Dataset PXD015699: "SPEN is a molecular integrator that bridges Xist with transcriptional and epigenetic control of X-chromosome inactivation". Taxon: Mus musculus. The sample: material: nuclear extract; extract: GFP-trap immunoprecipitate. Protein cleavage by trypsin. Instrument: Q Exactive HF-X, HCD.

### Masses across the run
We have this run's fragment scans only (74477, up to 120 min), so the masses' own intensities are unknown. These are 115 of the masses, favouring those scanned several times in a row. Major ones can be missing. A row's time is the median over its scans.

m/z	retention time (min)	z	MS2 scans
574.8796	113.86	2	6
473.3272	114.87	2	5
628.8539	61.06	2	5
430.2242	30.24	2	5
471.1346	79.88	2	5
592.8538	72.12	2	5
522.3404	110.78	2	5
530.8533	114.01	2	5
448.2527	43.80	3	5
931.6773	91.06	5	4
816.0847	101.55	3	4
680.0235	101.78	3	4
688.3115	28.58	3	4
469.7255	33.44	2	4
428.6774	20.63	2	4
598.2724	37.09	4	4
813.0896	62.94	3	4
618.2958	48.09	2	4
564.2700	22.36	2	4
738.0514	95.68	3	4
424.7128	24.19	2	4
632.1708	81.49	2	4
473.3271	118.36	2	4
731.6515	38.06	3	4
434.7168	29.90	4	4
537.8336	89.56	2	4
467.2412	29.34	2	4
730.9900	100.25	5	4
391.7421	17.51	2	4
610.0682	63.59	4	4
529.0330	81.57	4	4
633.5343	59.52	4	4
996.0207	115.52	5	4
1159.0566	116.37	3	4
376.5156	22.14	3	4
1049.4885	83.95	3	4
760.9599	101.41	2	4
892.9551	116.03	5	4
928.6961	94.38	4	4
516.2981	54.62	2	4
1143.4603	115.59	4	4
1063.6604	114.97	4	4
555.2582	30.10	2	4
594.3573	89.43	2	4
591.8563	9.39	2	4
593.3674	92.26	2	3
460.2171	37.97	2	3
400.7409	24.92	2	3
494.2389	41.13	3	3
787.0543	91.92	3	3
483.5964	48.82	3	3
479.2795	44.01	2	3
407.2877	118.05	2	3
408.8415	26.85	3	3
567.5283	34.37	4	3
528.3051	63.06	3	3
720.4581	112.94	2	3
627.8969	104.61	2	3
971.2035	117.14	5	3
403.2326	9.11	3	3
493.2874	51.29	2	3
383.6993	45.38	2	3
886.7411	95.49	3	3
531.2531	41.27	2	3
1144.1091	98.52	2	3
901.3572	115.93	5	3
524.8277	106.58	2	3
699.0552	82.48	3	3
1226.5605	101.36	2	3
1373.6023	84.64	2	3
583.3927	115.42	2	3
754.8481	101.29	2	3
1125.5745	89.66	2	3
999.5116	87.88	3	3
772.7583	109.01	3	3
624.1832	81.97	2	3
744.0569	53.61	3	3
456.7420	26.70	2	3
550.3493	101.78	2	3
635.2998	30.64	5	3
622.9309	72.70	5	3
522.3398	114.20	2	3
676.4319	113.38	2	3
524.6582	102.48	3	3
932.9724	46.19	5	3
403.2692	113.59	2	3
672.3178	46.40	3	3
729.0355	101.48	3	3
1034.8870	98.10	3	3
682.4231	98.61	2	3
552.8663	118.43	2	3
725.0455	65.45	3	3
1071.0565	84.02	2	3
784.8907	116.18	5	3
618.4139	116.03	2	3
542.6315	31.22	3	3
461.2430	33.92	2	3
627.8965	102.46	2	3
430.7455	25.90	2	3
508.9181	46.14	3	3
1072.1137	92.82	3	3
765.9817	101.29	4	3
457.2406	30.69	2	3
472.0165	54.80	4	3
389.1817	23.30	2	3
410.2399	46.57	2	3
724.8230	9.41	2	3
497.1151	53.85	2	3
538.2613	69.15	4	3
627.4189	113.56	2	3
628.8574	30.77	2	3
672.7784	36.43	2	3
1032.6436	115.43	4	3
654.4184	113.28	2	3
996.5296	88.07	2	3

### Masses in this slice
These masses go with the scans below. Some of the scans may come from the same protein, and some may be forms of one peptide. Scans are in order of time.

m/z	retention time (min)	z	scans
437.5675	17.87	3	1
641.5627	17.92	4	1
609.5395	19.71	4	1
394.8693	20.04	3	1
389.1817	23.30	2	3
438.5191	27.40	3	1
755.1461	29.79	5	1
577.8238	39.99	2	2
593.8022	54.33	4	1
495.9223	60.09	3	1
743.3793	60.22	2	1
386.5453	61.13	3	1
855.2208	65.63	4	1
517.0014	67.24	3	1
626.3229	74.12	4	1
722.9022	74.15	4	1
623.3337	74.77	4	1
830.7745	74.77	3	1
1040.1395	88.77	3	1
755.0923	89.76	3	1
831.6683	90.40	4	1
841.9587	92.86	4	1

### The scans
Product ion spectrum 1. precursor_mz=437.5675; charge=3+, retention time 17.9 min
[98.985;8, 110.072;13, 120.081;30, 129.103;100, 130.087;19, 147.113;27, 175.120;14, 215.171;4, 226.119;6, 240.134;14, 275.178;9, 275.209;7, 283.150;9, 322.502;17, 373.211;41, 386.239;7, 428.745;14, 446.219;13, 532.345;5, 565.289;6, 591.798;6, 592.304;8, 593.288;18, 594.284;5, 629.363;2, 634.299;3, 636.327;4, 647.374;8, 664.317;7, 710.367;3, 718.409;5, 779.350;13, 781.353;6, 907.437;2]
Peak identities: 120.081 immonium F; 129.103 y1-H2O; 130.087 y1-NH3; 147.113 y1; 275.209 y2; 386.239 y3-H2O; 446.219 b4; 532.345 y4; 565.289 a5; 593.288 b5; 629.363 y5-H2O; 636.327 a6; 647.374 y5; 664.317 b6; 718.409 y6; 779.350 b7; 907.437 b8
Interpretation: MRGTFADKEKK
Certainty: 0.99
From: U2 small nuclear ribonucleoprotein B'' (Snrpb2, Q9CQI7)

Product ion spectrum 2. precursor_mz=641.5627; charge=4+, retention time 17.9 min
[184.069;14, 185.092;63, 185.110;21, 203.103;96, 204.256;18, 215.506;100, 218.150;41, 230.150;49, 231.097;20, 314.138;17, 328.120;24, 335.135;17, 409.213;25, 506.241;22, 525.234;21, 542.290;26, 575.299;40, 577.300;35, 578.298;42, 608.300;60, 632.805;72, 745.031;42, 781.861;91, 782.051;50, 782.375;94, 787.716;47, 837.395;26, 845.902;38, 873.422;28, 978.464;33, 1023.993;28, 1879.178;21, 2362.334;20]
Peak identities: 230.150 b2; 506.241 y4; 745.031 y20 3+; 781.861 y13 2+; 837.395 y14-NH3 2+; 845.902 y14 2+; 873.422 b9; 978.464 y8; 1023.993 y18 2+
Interpretation: KTTEGPSATKPDDKEQSKEMNNK
Certainty: 0.90
From: Microtubule-associated protein 6 (Map6, Q7TSJ2)

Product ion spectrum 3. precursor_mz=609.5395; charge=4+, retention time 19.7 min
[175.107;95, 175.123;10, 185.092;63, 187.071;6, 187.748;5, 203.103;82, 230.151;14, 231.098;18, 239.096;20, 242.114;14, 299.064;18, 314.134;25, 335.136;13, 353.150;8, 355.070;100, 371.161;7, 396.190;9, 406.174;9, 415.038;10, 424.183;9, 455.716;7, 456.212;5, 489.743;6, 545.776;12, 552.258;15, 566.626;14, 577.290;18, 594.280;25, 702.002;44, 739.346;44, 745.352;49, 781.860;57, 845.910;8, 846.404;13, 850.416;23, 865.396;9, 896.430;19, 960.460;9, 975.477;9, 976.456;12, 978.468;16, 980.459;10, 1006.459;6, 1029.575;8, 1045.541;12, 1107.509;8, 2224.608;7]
Relative to scan 2, the neutral mass is about 128.09 Da lighter. Recurring here: scan 2's y8, y13 2+ and y14 2+.
Peak identities: 175.107 a2; 185.092 b2-H2O; 187.071 int EG; 203.103 b2; 230.151 int TK; 231.098 int TE; 242.114 int GPS; 314.134 b3-H2O; 371.161 b4-H2O; 456.212 int KPDD; 489.743 y8 2+; 702.002 y19 3+; 781.860 y13 2+; 845.910 y14 2+; 850.416 y7; 896.430 y15 2+; 960.460 y8-H2O; 975.477 y17 2+; 978.468 y8; 1107.509 y9
Interpretation: TTEGPSATKPDDKEQSKEMNNK
Certainty: 0.90
From: Microtubule-associated protein 6 (Map6, Q7TSJ2)

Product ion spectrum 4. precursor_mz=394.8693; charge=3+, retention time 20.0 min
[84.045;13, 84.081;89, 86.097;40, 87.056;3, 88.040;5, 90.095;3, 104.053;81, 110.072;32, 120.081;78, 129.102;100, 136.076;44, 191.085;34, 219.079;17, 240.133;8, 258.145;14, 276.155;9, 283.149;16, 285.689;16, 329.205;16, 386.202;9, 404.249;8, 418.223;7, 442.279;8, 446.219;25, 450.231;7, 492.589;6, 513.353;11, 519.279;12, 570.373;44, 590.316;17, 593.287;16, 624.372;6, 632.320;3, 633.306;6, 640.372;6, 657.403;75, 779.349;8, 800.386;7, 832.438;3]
Compared with scan 1, this peptide measures about 128.09 Da lighter. Recurring here: that scan's b4, b5 and b7. Moved by the same mass: scan 1's y4 to 404.249 (y3 here), y5 to 519.279 (y4 here), y6 to 590.316 (y5 here).
Peak identities: 84.045 immonium E-H2O; 84.081 immonium K-NH3; 88.040 immonium D; 104.053 immonium M; 120.081 immonium F; 129.102 y1-H2O; 258.145 y2-H2O; 276.155 y2; 404.249 y3; 418.223 a4; 446.219 b4; 519.279 y4; 590.316 y5; 593.287 b5; 779.349 b7
Interpretation: MRGTFADKEK
Certainty: 0.99
From: U2 small nuclear ribonucleoprotein B'' (Snrpb2, Q9CQI7)

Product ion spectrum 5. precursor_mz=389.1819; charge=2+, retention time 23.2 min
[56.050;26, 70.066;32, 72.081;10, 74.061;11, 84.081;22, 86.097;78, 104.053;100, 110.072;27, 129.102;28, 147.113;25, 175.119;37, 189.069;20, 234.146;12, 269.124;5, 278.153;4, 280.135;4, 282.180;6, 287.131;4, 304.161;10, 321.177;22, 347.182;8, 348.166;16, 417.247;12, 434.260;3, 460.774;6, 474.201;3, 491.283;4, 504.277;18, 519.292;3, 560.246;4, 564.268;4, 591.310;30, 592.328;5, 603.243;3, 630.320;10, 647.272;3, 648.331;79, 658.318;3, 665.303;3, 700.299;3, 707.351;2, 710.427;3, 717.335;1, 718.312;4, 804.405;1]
Peak identities: -
Interpretation: no peptide assigned

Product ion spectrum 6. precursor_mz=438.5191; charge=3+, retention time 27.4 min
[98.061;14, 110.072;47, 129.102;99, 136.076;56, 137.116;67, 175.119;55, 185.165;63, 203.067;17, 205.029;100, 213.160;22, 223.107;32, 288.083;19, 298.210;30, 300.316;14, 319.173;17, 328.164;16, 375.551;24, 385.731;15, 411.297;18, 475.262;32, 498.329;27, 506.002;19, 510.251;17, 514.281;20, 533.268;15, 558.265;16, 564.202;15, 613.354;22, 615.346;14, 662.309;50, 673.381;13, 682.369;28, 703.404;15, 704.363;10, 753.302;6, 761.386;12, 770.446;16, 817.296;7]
Peak identities: -
Interpretation: unknown

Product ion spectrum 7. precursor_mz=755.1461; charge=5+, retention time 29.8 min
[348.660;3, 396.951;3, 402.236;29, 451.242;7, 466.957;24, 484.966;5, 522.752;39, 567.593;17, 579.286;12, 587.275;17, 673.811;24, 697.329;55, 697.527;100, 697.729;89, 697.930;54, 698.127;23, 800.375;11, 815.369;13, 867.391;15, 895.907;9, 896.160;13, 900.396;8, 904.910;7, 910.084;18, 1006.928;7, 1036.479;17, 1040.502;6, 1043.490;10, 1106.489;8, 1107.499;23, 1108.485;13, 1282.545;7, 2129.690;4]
Peak identities: 522.752 y8 2+; 567.593 b15 3+; 587.275 y9 2+; 697.329 y29 5+; 697.527 y29 5+ isotope; 697.729 y29 5+ 2nd isotope; 697.930 y29 5+ 3rd isotope; 815.369 y13 2+; 910.084 b24 3+; 1006.928 b18-NH3 2+; 1036.479 y17 2+; 1043.490 b10
Interpretation: SSDERPVSGQDRDRDSQNLQAQEEERDFHNAR
Certainty: 0.60
From: Smad nuclear-interacting protein 1 (Snip1, Q8BIZ6), if the peptide is right

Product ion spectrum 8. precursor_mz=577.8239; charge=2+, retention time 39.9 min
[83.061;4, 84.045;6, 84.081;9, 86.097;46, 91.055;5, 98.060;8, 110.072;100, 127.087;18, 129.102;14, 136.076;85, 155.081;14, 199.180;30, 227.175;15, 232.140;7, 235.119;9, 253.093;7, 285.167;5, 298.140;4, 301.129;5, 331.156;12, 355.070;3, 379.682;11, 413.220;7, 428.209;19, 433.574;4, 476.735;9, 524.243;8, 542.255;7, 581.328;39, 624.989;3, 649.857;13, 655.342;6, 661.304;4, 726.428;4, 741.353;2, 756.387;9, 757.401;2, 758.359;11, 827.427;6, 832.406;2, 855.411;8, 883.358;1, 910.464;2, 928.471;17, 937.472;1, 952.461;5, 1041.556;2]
Peak identities: 84.045 immonium E-H2O; 86.097 immonium L/I; 199.180 a2; 227.175 b2; 524.243 y4-H2O; 542.255 y4; 655.342 y5; 756.387 y6; 827.427 y7; 910.464 y8-H2O; 928.471 y8; 1041.556 y9
Interpretation: ILTATIENNR[Label:13C(6)15N(4)]
Certainty: 0.99

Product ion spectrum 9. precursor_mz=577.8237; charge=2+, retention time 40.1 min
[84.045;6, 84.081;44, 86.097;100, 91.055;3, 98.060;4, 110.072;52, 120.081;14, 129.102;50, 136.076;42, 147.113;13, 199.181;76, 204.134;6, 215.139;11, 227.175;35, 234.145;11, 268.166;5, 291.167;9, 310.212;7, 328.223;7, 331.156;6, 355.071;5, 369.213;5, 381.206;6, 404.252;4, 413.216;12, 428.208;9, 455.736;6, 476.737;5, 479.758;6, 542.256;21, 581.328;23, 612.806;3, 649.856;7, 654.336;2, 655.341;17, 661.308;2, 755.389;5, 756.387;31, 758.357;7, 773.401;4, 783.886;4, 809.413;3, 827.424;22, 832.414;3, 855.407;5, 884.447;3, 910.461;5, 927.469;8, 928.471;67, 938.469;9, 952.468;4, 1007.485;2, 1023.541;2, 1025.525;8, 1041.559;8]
The same precursor as scan 8 and at about the same time. Recurring here: that scan's b2, y4, y5, y6, y7, y8 and y9.
Peak identities: 84.045 immonium E-H2O; 86.097 immonium L/I; 199.181 a2; 215.139 int LT; 227.175 b2; 310.212 b3-H2O; 328.223 b3; 413.216 y3; 455.736 y8-H2O 2+; 542.256 y4; 655.341 y5; 756.387 y6; 809.413 y7-H2O; 827.424 y7; 910.461 y8-H2O; 928.471 y8; 1023.541 y9-H2O; 1041.559 y9
Interpretation: ILTATIENNR[Label:13C(6)15N(4)]
Certainty: 0.99

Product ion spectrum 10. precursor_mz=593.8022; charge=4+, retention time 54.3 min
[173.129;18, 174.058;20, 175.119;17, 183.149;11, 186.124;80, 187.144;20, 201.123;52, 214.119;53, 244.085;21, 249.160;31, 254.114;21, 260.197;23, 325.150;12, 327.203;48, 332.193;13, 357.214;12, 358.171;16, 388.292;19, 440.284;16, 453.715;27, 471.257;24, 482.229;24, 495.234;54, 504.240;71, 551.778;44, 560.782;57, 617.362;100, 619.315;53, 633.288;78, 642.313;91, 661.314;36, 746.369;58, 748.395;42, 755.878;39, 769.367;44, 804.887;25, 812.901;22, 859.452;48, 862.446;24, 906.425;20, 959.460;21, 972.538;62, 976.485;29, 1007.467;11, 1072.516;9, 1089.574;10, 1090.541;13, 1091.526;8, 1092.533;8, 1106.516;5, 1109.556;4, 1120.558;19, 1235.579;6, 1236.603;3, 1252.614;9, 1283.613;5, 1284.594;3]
Peak identities: 174.058 b1; 260.197 y2; 357.214 int DKI; 358.171 int NDK; 388.292 y3; 453.715 b7 2+; 471.257 int NDKI; 495.234 b8-H2O 2+; 504.240 b8 2+; 551.778 b9-H2O 2+; 560.782 b9 2+; 617.362 y5; 642.313 b10 2+; 748.395 y6; 755.878 b12 2+; 769.367 b6; 812.901 b13 2+; 862.446 y7; 906.425 b7; 959.460 y8-NH3; 976.485 y8; 1007.467 b8; 1089.574 y9; 1120.558 b9; 1283.613 b10
Interpretation: [Acetyl]-MDIRPNHTIYINNMNDKIK
Certainty: 0.99
From: U2 small nuclear ribonucleoprotein B'' (Snrpb2, Q9CQI7)
Probable second peptide in the scan: NVLLLGEDGAGK [z=2] - 214.119 b2; 327.203 b3; 332.193 y4; 440.284 b4; 633.288 y7; 746.369 y8; 859.452 y9; 972.538 y10

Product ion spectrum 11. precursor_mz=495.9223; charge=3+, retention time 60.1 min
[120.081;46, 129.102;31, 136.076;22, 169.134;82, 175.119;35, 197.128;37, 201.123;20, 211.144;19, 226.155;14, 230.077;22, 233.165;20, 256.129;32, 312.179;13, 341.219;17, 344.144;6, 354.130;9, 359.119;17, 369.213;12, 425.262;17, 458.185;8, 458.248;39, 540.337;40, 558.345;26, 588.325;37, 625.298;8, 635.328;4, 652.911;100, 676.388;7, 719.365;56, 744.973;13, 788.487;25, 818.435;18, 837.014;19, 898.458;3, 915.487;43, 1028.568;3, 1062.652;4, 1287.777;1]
Peak identities: 136.076 immonium Y; 175.119 y1; 230.077 b2; 312.179 y2; 344.144 int DEV; 359.119 b3; 425.262 y3; 458.185 b4; 458.248 y7 2+; 588.325 y4; 719.365 y5; 818.435 y6; 898.458 y7-NH3; 915.487 y7; 1028.568 y8
Interpretation: NDEVLPVMYIHR
Certainty: 0.99
From: Smad nuclear-interacting protein 1 (Snip1, Q8BIZ6)

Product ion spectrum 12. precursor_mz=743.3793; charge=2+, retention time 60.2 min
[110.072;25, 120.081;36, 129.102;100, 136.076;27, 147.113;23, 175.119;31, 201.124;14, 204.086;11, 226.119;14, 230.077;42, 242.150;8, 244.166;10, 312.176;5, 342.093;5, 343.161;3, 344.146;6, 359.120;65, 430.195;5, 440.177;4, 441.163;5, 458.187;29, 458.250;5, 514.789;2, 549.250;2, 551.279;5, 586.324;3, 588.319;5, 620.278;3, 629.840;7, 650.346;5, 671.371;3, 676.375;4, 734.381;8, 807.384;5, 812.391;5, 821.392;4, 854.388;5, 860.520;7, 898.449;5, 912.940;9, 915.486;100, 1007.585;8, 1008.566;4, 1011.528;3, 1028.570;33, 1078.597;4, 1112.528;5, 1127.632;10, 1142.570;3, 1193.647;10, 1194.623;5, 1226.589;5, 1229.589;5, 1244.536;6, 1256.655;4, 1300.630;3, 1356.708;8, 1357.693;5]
Same neutral mass as scan 11, in a different charge state and at about the same time. Recurring here: that scan's b3, b4, y1, y2, y4, y7, y7 2+ and y8.
Peak identities: 110.072 immonium H; 136.076 immonium Y; 175.119 y1; 230.077 b2; 312.176 y2; 342.093 b3-NH3; 344.146 int DEV; 359.120 b3; 430.195 a4; 440.177 b4-H2O; 441.163 b4-NH3; 458.187 b4; 458.250 y7 2+; 514.789 y8 2+; 588.319 y4; 734.381 precursor-H2O 2+; 915.486 y7; 1028.570 y8; 1127.632 y9
Interpretation: NDEVLPVMYIHR
Certainty: 0.99
From: Smad nuclear-interacting protein 1 (Snip1, Q8BIZ6)

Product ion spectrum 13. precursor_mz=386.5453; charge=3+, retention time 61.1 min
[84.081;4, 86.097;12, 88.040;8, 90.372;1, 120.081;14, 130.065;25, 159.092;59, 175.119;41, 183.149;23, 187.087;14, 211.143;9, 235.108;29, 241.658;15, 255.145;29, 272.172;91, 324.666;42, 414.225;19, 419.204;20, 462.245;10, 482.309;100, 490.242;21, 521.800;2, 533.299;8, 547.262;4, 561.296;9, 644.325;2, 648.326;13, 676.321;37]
Peak identities: 86.097 immonium L/I; 88.040 a1; 120.081 immonium F; 159.092 immonium W; 175.119 y1; 183.149 int PL-CO; 211.143 int PL; 235.108 a2; 241.658 y4 2+; 255.145 y2-NH3; 272.172 y2; 414.225 int RAW; 419.204 b3; 462.245 a4; 482.309 y4; 490.242 b4; 521.800 y8 2+; 561.296 int FRAW; 648.326 a5; 676.321 b5
Interpretation: DFRAWPLPR
Certainty: 0.99
From: Microtubule-associated protein 6 (Map6, Q7TSJ2)

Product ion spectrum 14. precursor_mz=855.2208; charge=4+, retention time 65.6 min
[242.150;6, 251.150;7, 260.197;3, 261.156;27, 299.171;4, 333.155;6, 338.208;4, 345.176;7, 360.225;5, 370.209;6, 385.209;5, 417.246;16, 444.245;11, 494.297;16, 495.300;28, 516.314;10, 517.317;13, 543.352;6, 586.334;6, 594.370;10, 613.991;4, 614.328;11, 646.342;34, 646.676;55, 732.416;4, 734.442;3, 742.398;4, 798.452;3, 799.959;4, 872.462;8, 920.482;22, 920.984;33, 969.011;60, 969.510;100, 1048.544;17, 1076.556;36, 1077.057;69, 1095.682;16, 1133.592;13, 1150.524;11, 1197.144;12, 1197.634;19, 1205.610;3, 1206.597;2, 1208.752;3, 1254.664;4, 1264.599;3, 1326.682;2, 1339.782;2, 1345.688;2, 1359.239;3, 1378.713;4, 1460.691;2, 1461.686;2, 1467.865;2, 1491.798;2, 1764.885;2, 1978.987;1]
Peak identities: 260.197 y2; 345.176 b3; 444.245 b4; 517.317 y9 2+; 799.959 b14 2+; 1133.592 b21-H2O 2+; 1197.144 y22 2+; 1378.713 y12; 1491.798 y13
Interpretation: SKEVPVKEKPSFELSGALLEDTNTFRGVVIK
Certainty: 0.90
From: Smad nuclear-interacting protein 1 (Snip1, Q8BIZ6)

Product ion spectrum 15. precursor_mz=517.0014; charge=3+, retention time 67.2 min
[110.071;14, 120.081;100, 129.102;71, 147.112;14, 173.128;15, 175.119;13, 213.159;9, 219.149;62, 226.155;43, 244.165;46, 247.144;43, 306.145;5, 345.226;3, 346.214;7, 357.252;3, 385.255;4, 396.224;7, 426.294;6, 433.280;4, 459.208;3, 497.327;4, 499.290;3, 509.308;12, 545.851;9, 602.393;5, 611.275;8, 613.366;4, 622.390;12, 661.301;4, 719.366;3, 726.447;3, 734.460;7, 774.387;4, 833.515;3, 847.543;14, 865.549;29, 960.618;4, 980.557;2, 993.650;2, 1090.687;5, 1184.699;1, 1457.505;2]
Peak identities: 120.081 immonium F; 129.102 y1-H2O; 147.112 y1; 213.159 int VL; 219.149 a2; 226.155 y2-H2O; 244.165 y2; 247.144 b2; 346.214 b3; 357.252 y3; 396.224 int PAQV; 433.280 y8 2+; 497.327 y9 2+; 509.308 int PAQVI; 545.851 y10 2+; 602.393 y11 2+; 622.390 int PAQVII; 865.549 y8; 993.650 y9; 1090.687 y10
Interpretation: VFVLPKPAQVIIPK
Certainty: 0.99
From: Zinc finger, MYM-type 6 (Zmym6, Q8BS54)

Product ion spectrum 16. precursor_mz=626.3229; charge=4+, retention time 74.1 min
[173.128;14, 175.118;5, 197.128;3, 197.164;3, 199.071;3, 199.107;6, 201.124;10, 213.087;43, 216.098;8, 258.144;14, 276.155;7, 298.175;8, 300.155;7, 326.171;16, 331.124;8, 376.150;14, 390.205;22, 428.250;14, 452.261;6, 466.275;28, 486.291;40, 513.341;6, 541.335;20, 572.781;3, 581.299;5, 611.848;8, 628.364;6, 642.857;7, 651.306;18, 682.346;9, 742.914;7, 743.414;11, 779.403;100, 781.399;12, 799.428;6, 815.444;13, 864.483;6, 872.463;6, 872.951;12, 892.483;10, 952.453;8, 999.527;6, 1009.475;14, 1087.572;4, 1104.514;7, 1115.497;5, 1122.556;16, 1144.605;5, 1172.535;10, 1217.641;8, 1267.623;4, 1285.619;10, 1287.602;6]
Peak identities: 326.171 int PDL; 376.150 int YPD; 390.205 y6 2+; 466.275 y3; 581.299 y4; 682.346 y5; 779.403 y6; 892.483 y7; 952.453 b9; 1009.475 b10; 1122.556 b11; 1217.641 y10; 1267.623 b12-H2O; 1285.619 b12
Interpretation: LGTDPTHVMGLYPDLLPTDYRK
Certainty: 0.90
From: Vam6/Vps39-like protein (Vps39, Q8R5L3)
Probable second peptide in the scan: KEGLISQDGSSLEALLRTDPLEK [z=4] - 258.144 b2; 276.155 y2; 428.250 b4; 486.291 y4; 541.335 b5; 628.364 b6

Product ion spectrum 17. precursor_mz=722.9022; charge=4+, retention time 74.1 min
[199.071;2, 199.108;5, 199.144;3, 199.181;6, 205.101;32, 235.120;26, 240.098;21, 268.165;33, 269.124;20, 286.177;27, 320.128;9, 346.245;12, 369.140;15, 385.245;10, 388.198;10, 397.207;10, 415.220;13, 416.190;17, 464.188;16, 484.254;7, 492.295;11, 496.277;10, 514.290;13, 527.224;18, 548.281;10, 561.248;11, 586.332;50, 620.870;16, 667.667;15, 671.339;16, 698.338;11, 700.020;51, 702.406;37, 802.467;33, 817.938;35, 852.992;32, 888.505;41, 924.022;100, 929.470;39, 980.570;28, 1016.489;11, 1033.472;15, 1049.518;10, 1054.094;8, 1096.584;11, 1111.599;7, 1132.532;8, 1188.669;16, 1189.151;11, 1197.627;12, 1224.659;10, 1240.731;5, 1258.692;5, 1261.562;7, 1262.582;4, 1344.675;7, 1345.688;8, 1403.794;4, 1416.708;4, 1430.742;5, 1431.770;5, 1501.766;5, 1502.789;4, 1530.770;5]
Peak identities: 199.144 int VV; 268.165 b3-H2O; 269.124 int PGN; 286.177 b3; 346.245 y3; 385.245 b4; 415.220 int SVVE; 416.190 int PGNF; 496.277 b5-H2O; 514.290 b5; 620.870 y11 2+; 702.406 y12 2+; 802.467 y14 2+; 852.992 y15 2+; 888.505 y16 2+; 924.022 y17 2+; 929.470 b9; 980.570 y18 2+; 1054.094 y19 2+; 1096.584 b11-NH3; 1240.731 y11; 1403.794 y12
Interpretation: VSVVEPGNFIAATSLYSPERIQAIAKK
Certainty: 0.90
From: D-beta-hydroxybutyrate dehydrogenase, mitochondrial (Bdh1, Q80XN0)

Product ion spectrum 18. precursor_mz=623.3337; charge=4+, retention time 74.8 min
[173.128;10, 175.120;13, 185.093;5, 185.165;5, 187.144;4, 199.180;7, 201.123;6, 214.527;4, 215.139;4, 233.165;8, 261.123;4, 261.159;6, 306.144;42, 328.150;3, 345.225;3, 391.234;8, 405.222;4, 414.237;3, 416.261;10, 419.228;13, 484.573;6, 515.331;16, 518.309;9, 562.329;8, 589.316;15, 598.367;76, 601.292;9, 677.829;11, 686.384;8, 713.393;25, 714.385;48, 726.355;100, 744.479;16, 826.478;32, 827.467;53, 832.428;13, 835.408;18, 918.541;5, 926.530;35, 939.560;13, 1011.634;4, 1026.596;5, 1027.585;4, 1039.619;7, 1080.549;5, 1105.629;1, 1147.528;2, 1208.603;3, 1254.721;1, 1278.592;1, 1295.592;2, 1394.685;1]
Peak identities: 173.128 int SI-CO; 175.120 y1; 185.093 int PS; 187.144 int TL-CO; 201.123 int SI; 215.139 int TL; 328.150 y8 3+; 405.222 b7-H2O 2+; 414.237 b7 2+; 484.573 y13 3+; 589.316 y5; 601.292 b5; 677.829 y12 2+; 686.384 a6; 714.385 b6; 726.355 y13 2+; 827.467 b7; 832.428 y15 2+; 926.530 b8; 1039.619 b9; 1080.549 b20 2+
Interpretation: IRDESIIVIPSTLAFMDSGNRR
Certainty: 0.90
From: XIAP-associated factor 1 (Xaf1, Q5NBU8)
Probable second peptide in the scan: LIPHAVLPPTVDVVALGR [z=3] - 345.225 y3; 416.261 y4; 515.331 y5; 744.479 b7; 1026.596 y10

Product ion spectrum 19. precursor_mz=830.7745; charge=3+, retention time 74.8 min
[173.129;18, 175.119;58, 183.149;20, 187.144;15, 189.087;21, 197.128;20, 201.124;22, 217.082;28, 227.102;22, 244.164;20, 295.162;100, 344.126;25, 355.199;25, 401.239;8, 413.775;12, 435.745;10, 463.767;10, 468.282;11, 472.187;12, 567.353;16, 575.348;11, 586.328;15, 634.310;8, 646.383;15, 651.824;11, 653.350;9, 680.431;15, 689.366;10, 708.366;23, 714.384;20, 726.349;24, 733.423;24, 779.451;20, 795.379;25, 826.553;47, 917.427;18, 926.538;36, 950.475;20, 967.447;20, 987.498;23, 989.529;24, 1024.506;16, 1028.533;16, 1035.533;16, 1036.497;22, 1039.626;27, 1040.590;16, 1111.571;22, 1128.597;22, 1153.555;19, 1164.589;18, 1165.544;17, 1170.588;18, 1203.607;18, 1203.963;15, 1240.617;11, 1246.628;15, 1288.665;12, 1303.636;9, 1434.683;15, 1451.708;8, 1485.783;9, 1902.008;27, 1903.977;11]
Same neutral mass as scan 18, in a different charge state and at about the same time. Recurring here: that scan's b6, b8, b9, y1 and y13 2+.
Peak identities: 175.119 y1; 295.162 y5 2+; 463.767 b8 2+; 634.310 y11 2+; 714.384 b6; 726.349 y13 2+; 926.538 b8; 1039.626 b9; 1434.683 y13-NH3; 1451.708 y13; 1902.008 b17
Interpretation: IRDESIIVIPSTLAFMDSGNRR
Certainty: 0.90
From: XIAP-associated factor 1 (Xaf1, Q5NBU8)

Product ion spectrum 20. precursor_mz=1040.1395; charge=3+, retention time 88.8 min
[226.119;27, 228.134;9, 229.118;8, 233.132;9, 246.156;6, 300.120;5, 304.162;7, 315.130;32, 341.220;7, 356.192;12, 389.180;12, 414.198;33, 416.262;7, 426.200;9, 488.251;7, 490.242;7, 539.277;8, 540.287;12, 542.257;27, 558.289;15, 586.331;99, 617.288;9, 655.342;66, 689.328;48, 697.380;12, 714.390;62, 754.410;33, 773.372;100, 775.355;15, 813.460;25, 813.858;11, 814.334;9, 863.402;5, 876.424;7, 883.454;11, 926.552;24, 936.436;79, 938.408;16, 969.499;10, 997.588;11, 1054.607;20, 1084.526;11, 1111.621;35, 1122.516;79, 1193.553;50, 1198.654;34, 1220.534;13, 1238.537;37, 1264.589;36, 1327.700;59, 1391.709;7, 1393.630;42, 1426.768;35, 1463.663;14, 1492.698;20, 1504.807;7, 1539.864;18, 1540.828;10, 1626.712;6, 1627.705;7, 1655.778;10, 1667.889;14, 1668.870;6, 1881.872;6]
Peak identities: 226.119 b2-H2O; 229.118 int VE; 300.120 int PDS; 304.162 y2; 389.180 int PQY; 488.251 int PQYV; 490.242 y3; 558.289 b6; 689.328 b7; 773.372 y5; 813.858 b15 2+; 863.402 b16 2+; 936.436 y6; 1122.516 y7; 1193.553 y8; 1220.534 b12-H2O; 1238.537 b12; 1264.589 y9; 1393.630 y10; 1463.663 b14; 1492.698 y11; 1626.712 b15; 1627.705 b15 isotope; 1655.778 y12
Interpretation: KDVSGAMPDSYSPQYVEAAWYPWWER
Certainty: 0.99
From: Valine--tRNA ligase (Vars1, Q9Z1Q9)

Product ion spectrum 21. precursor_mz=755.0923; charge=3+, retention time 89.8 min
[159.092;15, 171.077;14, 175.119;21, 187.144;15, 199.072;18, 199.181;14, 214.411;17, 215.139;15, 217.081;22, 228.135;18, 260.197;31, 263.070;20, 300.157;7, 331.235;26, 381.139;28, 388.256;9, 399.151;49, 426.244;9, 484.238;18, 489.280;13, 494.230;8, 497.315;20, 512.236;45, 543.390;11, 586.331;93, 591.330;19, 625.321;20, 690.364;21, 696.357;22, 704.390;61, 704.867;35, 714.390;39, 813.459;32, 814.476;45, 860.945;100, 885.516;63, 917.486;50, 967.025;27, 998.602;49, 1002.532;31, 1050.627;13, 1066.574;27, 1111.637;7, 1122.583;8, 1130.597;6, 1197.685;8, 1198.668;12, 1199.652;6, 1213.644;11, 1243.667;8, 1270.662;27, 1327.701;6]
Peak identities: 260.197 y2; 331.235 y3; 426.244 b7 2+; 497.315 y9 2+; 543.390 y5; 591.330 b5; 860.945 b15 2+; 917.486 b16 2+; 967.025 b17 2+; 1002.532 b18 2+; 1050.627 y10; 1066.574 b9; 1197.685 y11; 1213.644 b10; 1270.662 b11
Interpretation: RSLYALFSQFGHVVDIVALK
Certainty: 0.90
From: U2 small nuclear ribonucleoprotein B'' (Snrpb2, Q9CQI7)

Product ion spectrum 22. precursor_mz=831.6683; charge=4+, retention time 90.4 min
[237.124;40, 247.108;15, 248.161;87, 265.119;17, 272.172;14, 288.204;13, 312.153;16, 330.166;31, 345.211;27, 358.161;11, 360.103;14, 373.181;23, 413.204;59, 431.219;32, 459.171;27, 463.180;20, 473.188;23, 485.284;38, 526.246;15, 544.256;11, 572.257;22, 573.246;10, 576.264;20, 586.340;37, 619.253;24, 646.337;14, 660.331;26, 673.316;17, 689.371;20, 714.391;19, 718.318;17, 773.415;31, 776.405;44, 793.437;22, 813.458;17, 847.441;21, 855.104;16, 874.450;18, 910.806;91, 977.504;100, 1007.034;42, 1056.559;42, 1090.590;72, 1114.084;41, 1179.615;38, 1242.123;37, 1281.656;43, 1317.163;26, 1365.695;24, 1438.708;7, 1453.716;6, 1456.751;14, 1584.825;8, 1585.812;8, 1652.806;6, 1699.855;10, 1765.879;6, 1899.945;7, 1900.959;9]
Peak identities: 237.124 int TY-CO; 247.108 int TY-H2O; 248.161 y2; 265.119 int TY; 312.153 b3-H2O; 330.166 b3; 413.204 b4-H2O; 431.219 b4; 526.246 y4; 576.264 b5-H2O; 619.253 int PAGFMD; 673.316 b6-H2O; 910.806 y24 3+; 1007.034 y17 2+; 1056.559 y18 2+; 1114.084 y19 2+; 1179.615 y20 2+; 1281.656 y22 2+; 1317.163 y23 2+; 1365.695 y24 2+; 1438.708 y12-H2O; 1456.751 y12; 1584.825 y13; 1699.855 y14; 1899.945 y16; 1900.959 y16 isotope
Interpretation: TDITYPAGFMDVISIDKTGENFRLIYDTK
Certainty: 0.99
From: Small ribosomal subunit protein eS4 (Rps4x, P62702)

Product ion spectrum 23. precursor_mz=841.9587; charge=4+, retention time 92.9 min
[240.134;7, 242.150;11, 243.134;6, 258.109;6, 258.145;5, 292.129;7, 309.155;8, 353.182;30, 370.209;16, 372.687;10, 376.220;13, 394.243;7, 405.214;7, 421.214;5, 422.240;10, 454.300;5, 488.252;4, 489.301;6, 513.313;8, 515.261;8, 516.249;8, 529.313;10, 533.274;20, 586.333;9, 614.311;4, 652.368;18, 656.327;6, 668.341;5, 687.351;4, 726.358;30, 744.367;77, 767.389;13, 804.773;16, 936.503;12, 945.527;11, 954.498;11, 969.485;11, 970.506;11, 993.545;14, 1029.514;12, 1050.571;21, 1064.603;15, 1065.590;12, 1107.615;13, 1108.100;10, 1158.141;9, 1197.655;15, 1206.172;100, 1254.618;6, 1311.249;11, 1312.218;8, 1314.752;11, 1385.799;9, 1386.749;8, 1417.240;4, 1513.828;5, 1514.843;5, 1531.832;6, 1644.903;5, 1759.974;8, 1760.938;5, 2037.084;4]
Peak identities: 242.150 b2; 243.134 int EL; 258.109 int GAE; 258.145 y2-NH3; 292.129 int QY; 309.155 int PNP; 353.182 b3-NH3; 370.209 b3; 376.220 y3; 405.214 int LQY; 422.240 int PNPL; 489.301 y4; 515.261 b4-H2O; 516.249 b4-NH3; 533.274 b4; 652.368 y5; 726.358 b6-H2O; 744.367 b6; 767.389 y6; 936.503 b8-H2O; 954.498 b8; 993.545 y8; 1050.571 y19 2+; 1064.603 y9; 1197.655 y22-NH3 2+; 1206.172 y22 2+; 1311.249 y24 2+; 1314.752 y11; 1385.799 y12
Interpretation: QLQYPNPLPTLSGAELEKAHLALIDYLTQK
Certainty: 0.90
From: Vam6/Vps39-like protein (Vps39, Q8R5L3)

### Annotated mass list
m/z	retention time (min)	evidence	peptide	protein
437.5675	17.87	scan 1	MRGTFADKEKK	Snrpb2
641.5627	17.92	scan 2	KTTEGPSATKPDDKEQSKEMNNK	Map6
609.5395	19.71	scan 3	TTEGPSATKPDDKEQSKEMNNK	Map6
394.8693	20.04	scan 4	MRGTFADKEK	Snrpb2
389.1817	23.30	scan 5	no label	-
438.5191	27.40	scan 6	no label	-
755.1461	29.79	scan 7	SSDERPVSGQDRDRDSQNLQAQEEERDFHNAR (uncertain)	Snip1, if the peptide is right
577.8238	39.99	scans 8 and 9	ILTATIENNR[Label:13C(6)15N(4)]	-
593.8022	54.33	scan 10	[Acetyl]-MDIRPNHTIYINNMNDKIK	Snrpb2
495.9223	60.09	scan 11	NDEVLPVMYIHR	Snip1
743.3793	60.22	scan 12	NDEVLPVMYIHR	Snip1
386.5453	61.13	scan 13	DFRAWPLPR	Map6
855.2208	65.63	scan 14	SKEVPVKEKPSFELSGALLEDTNTFRGVVIK	Snip1
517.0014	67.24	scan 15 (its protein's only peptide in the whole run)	VFVLPKPAQVIIPK	Zmym6 (rests on one peptide)
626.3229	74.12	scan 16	LGTDPTHVMGLYPDLLPTDYRK	Vps39
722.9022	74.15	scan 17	VSVVEPGNFIAATSLYSPERIQAIAKK	Bdh1
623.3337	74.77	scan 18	IRDESIIVIPSTLAFMDSGNRR	Xaf1
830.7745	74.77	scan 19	IRDESIIVIPSTLAFMDSGNRR	Xaf1
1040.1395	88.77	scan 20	KDVSGAMPDSYSPQYVEAAWYPWWER	Vars1
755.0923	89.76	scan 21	RSLYALFSQFGHVVDIVALK	Snrpb2
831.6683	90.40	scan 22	TDITYPAGFMDVISIDKTGENFRLIYDTK	Rps4x
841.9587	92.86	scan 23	QLQYPNPLPTLSGAELEKAHLALIDYLTQK	Vps39

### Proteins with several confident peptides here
- Scans 1, 4, 10 and 21: 4 peptides of U2 small nuclear ribonucleoprotein B'' (Snrpb2, Q9CQI7). These scans cover residues 1-19, 25-44 and 94-104 of its 225 residues.
- Scans 2, 3 and 13: 3 peptides of Microtubule-associated protein 6 (Map6, Q7TSJ2). These scans cover residues 157-165 and 540-562 of its 906 residues.
- Scans 11, 12 and 14: 2 peptides of Smad nuclear-interacting protein 1 (Snip1, Q8BIZ6). These scans cover residues 202-232 and 253-264 of its 383 residues. Scan 7 may belong here too.
- Scans 16 and 23: 2 peptides of Vam6/Vps39-like protein (Vps39, Q8R5L3). These scans cover residues 372-423 of its 886 residues.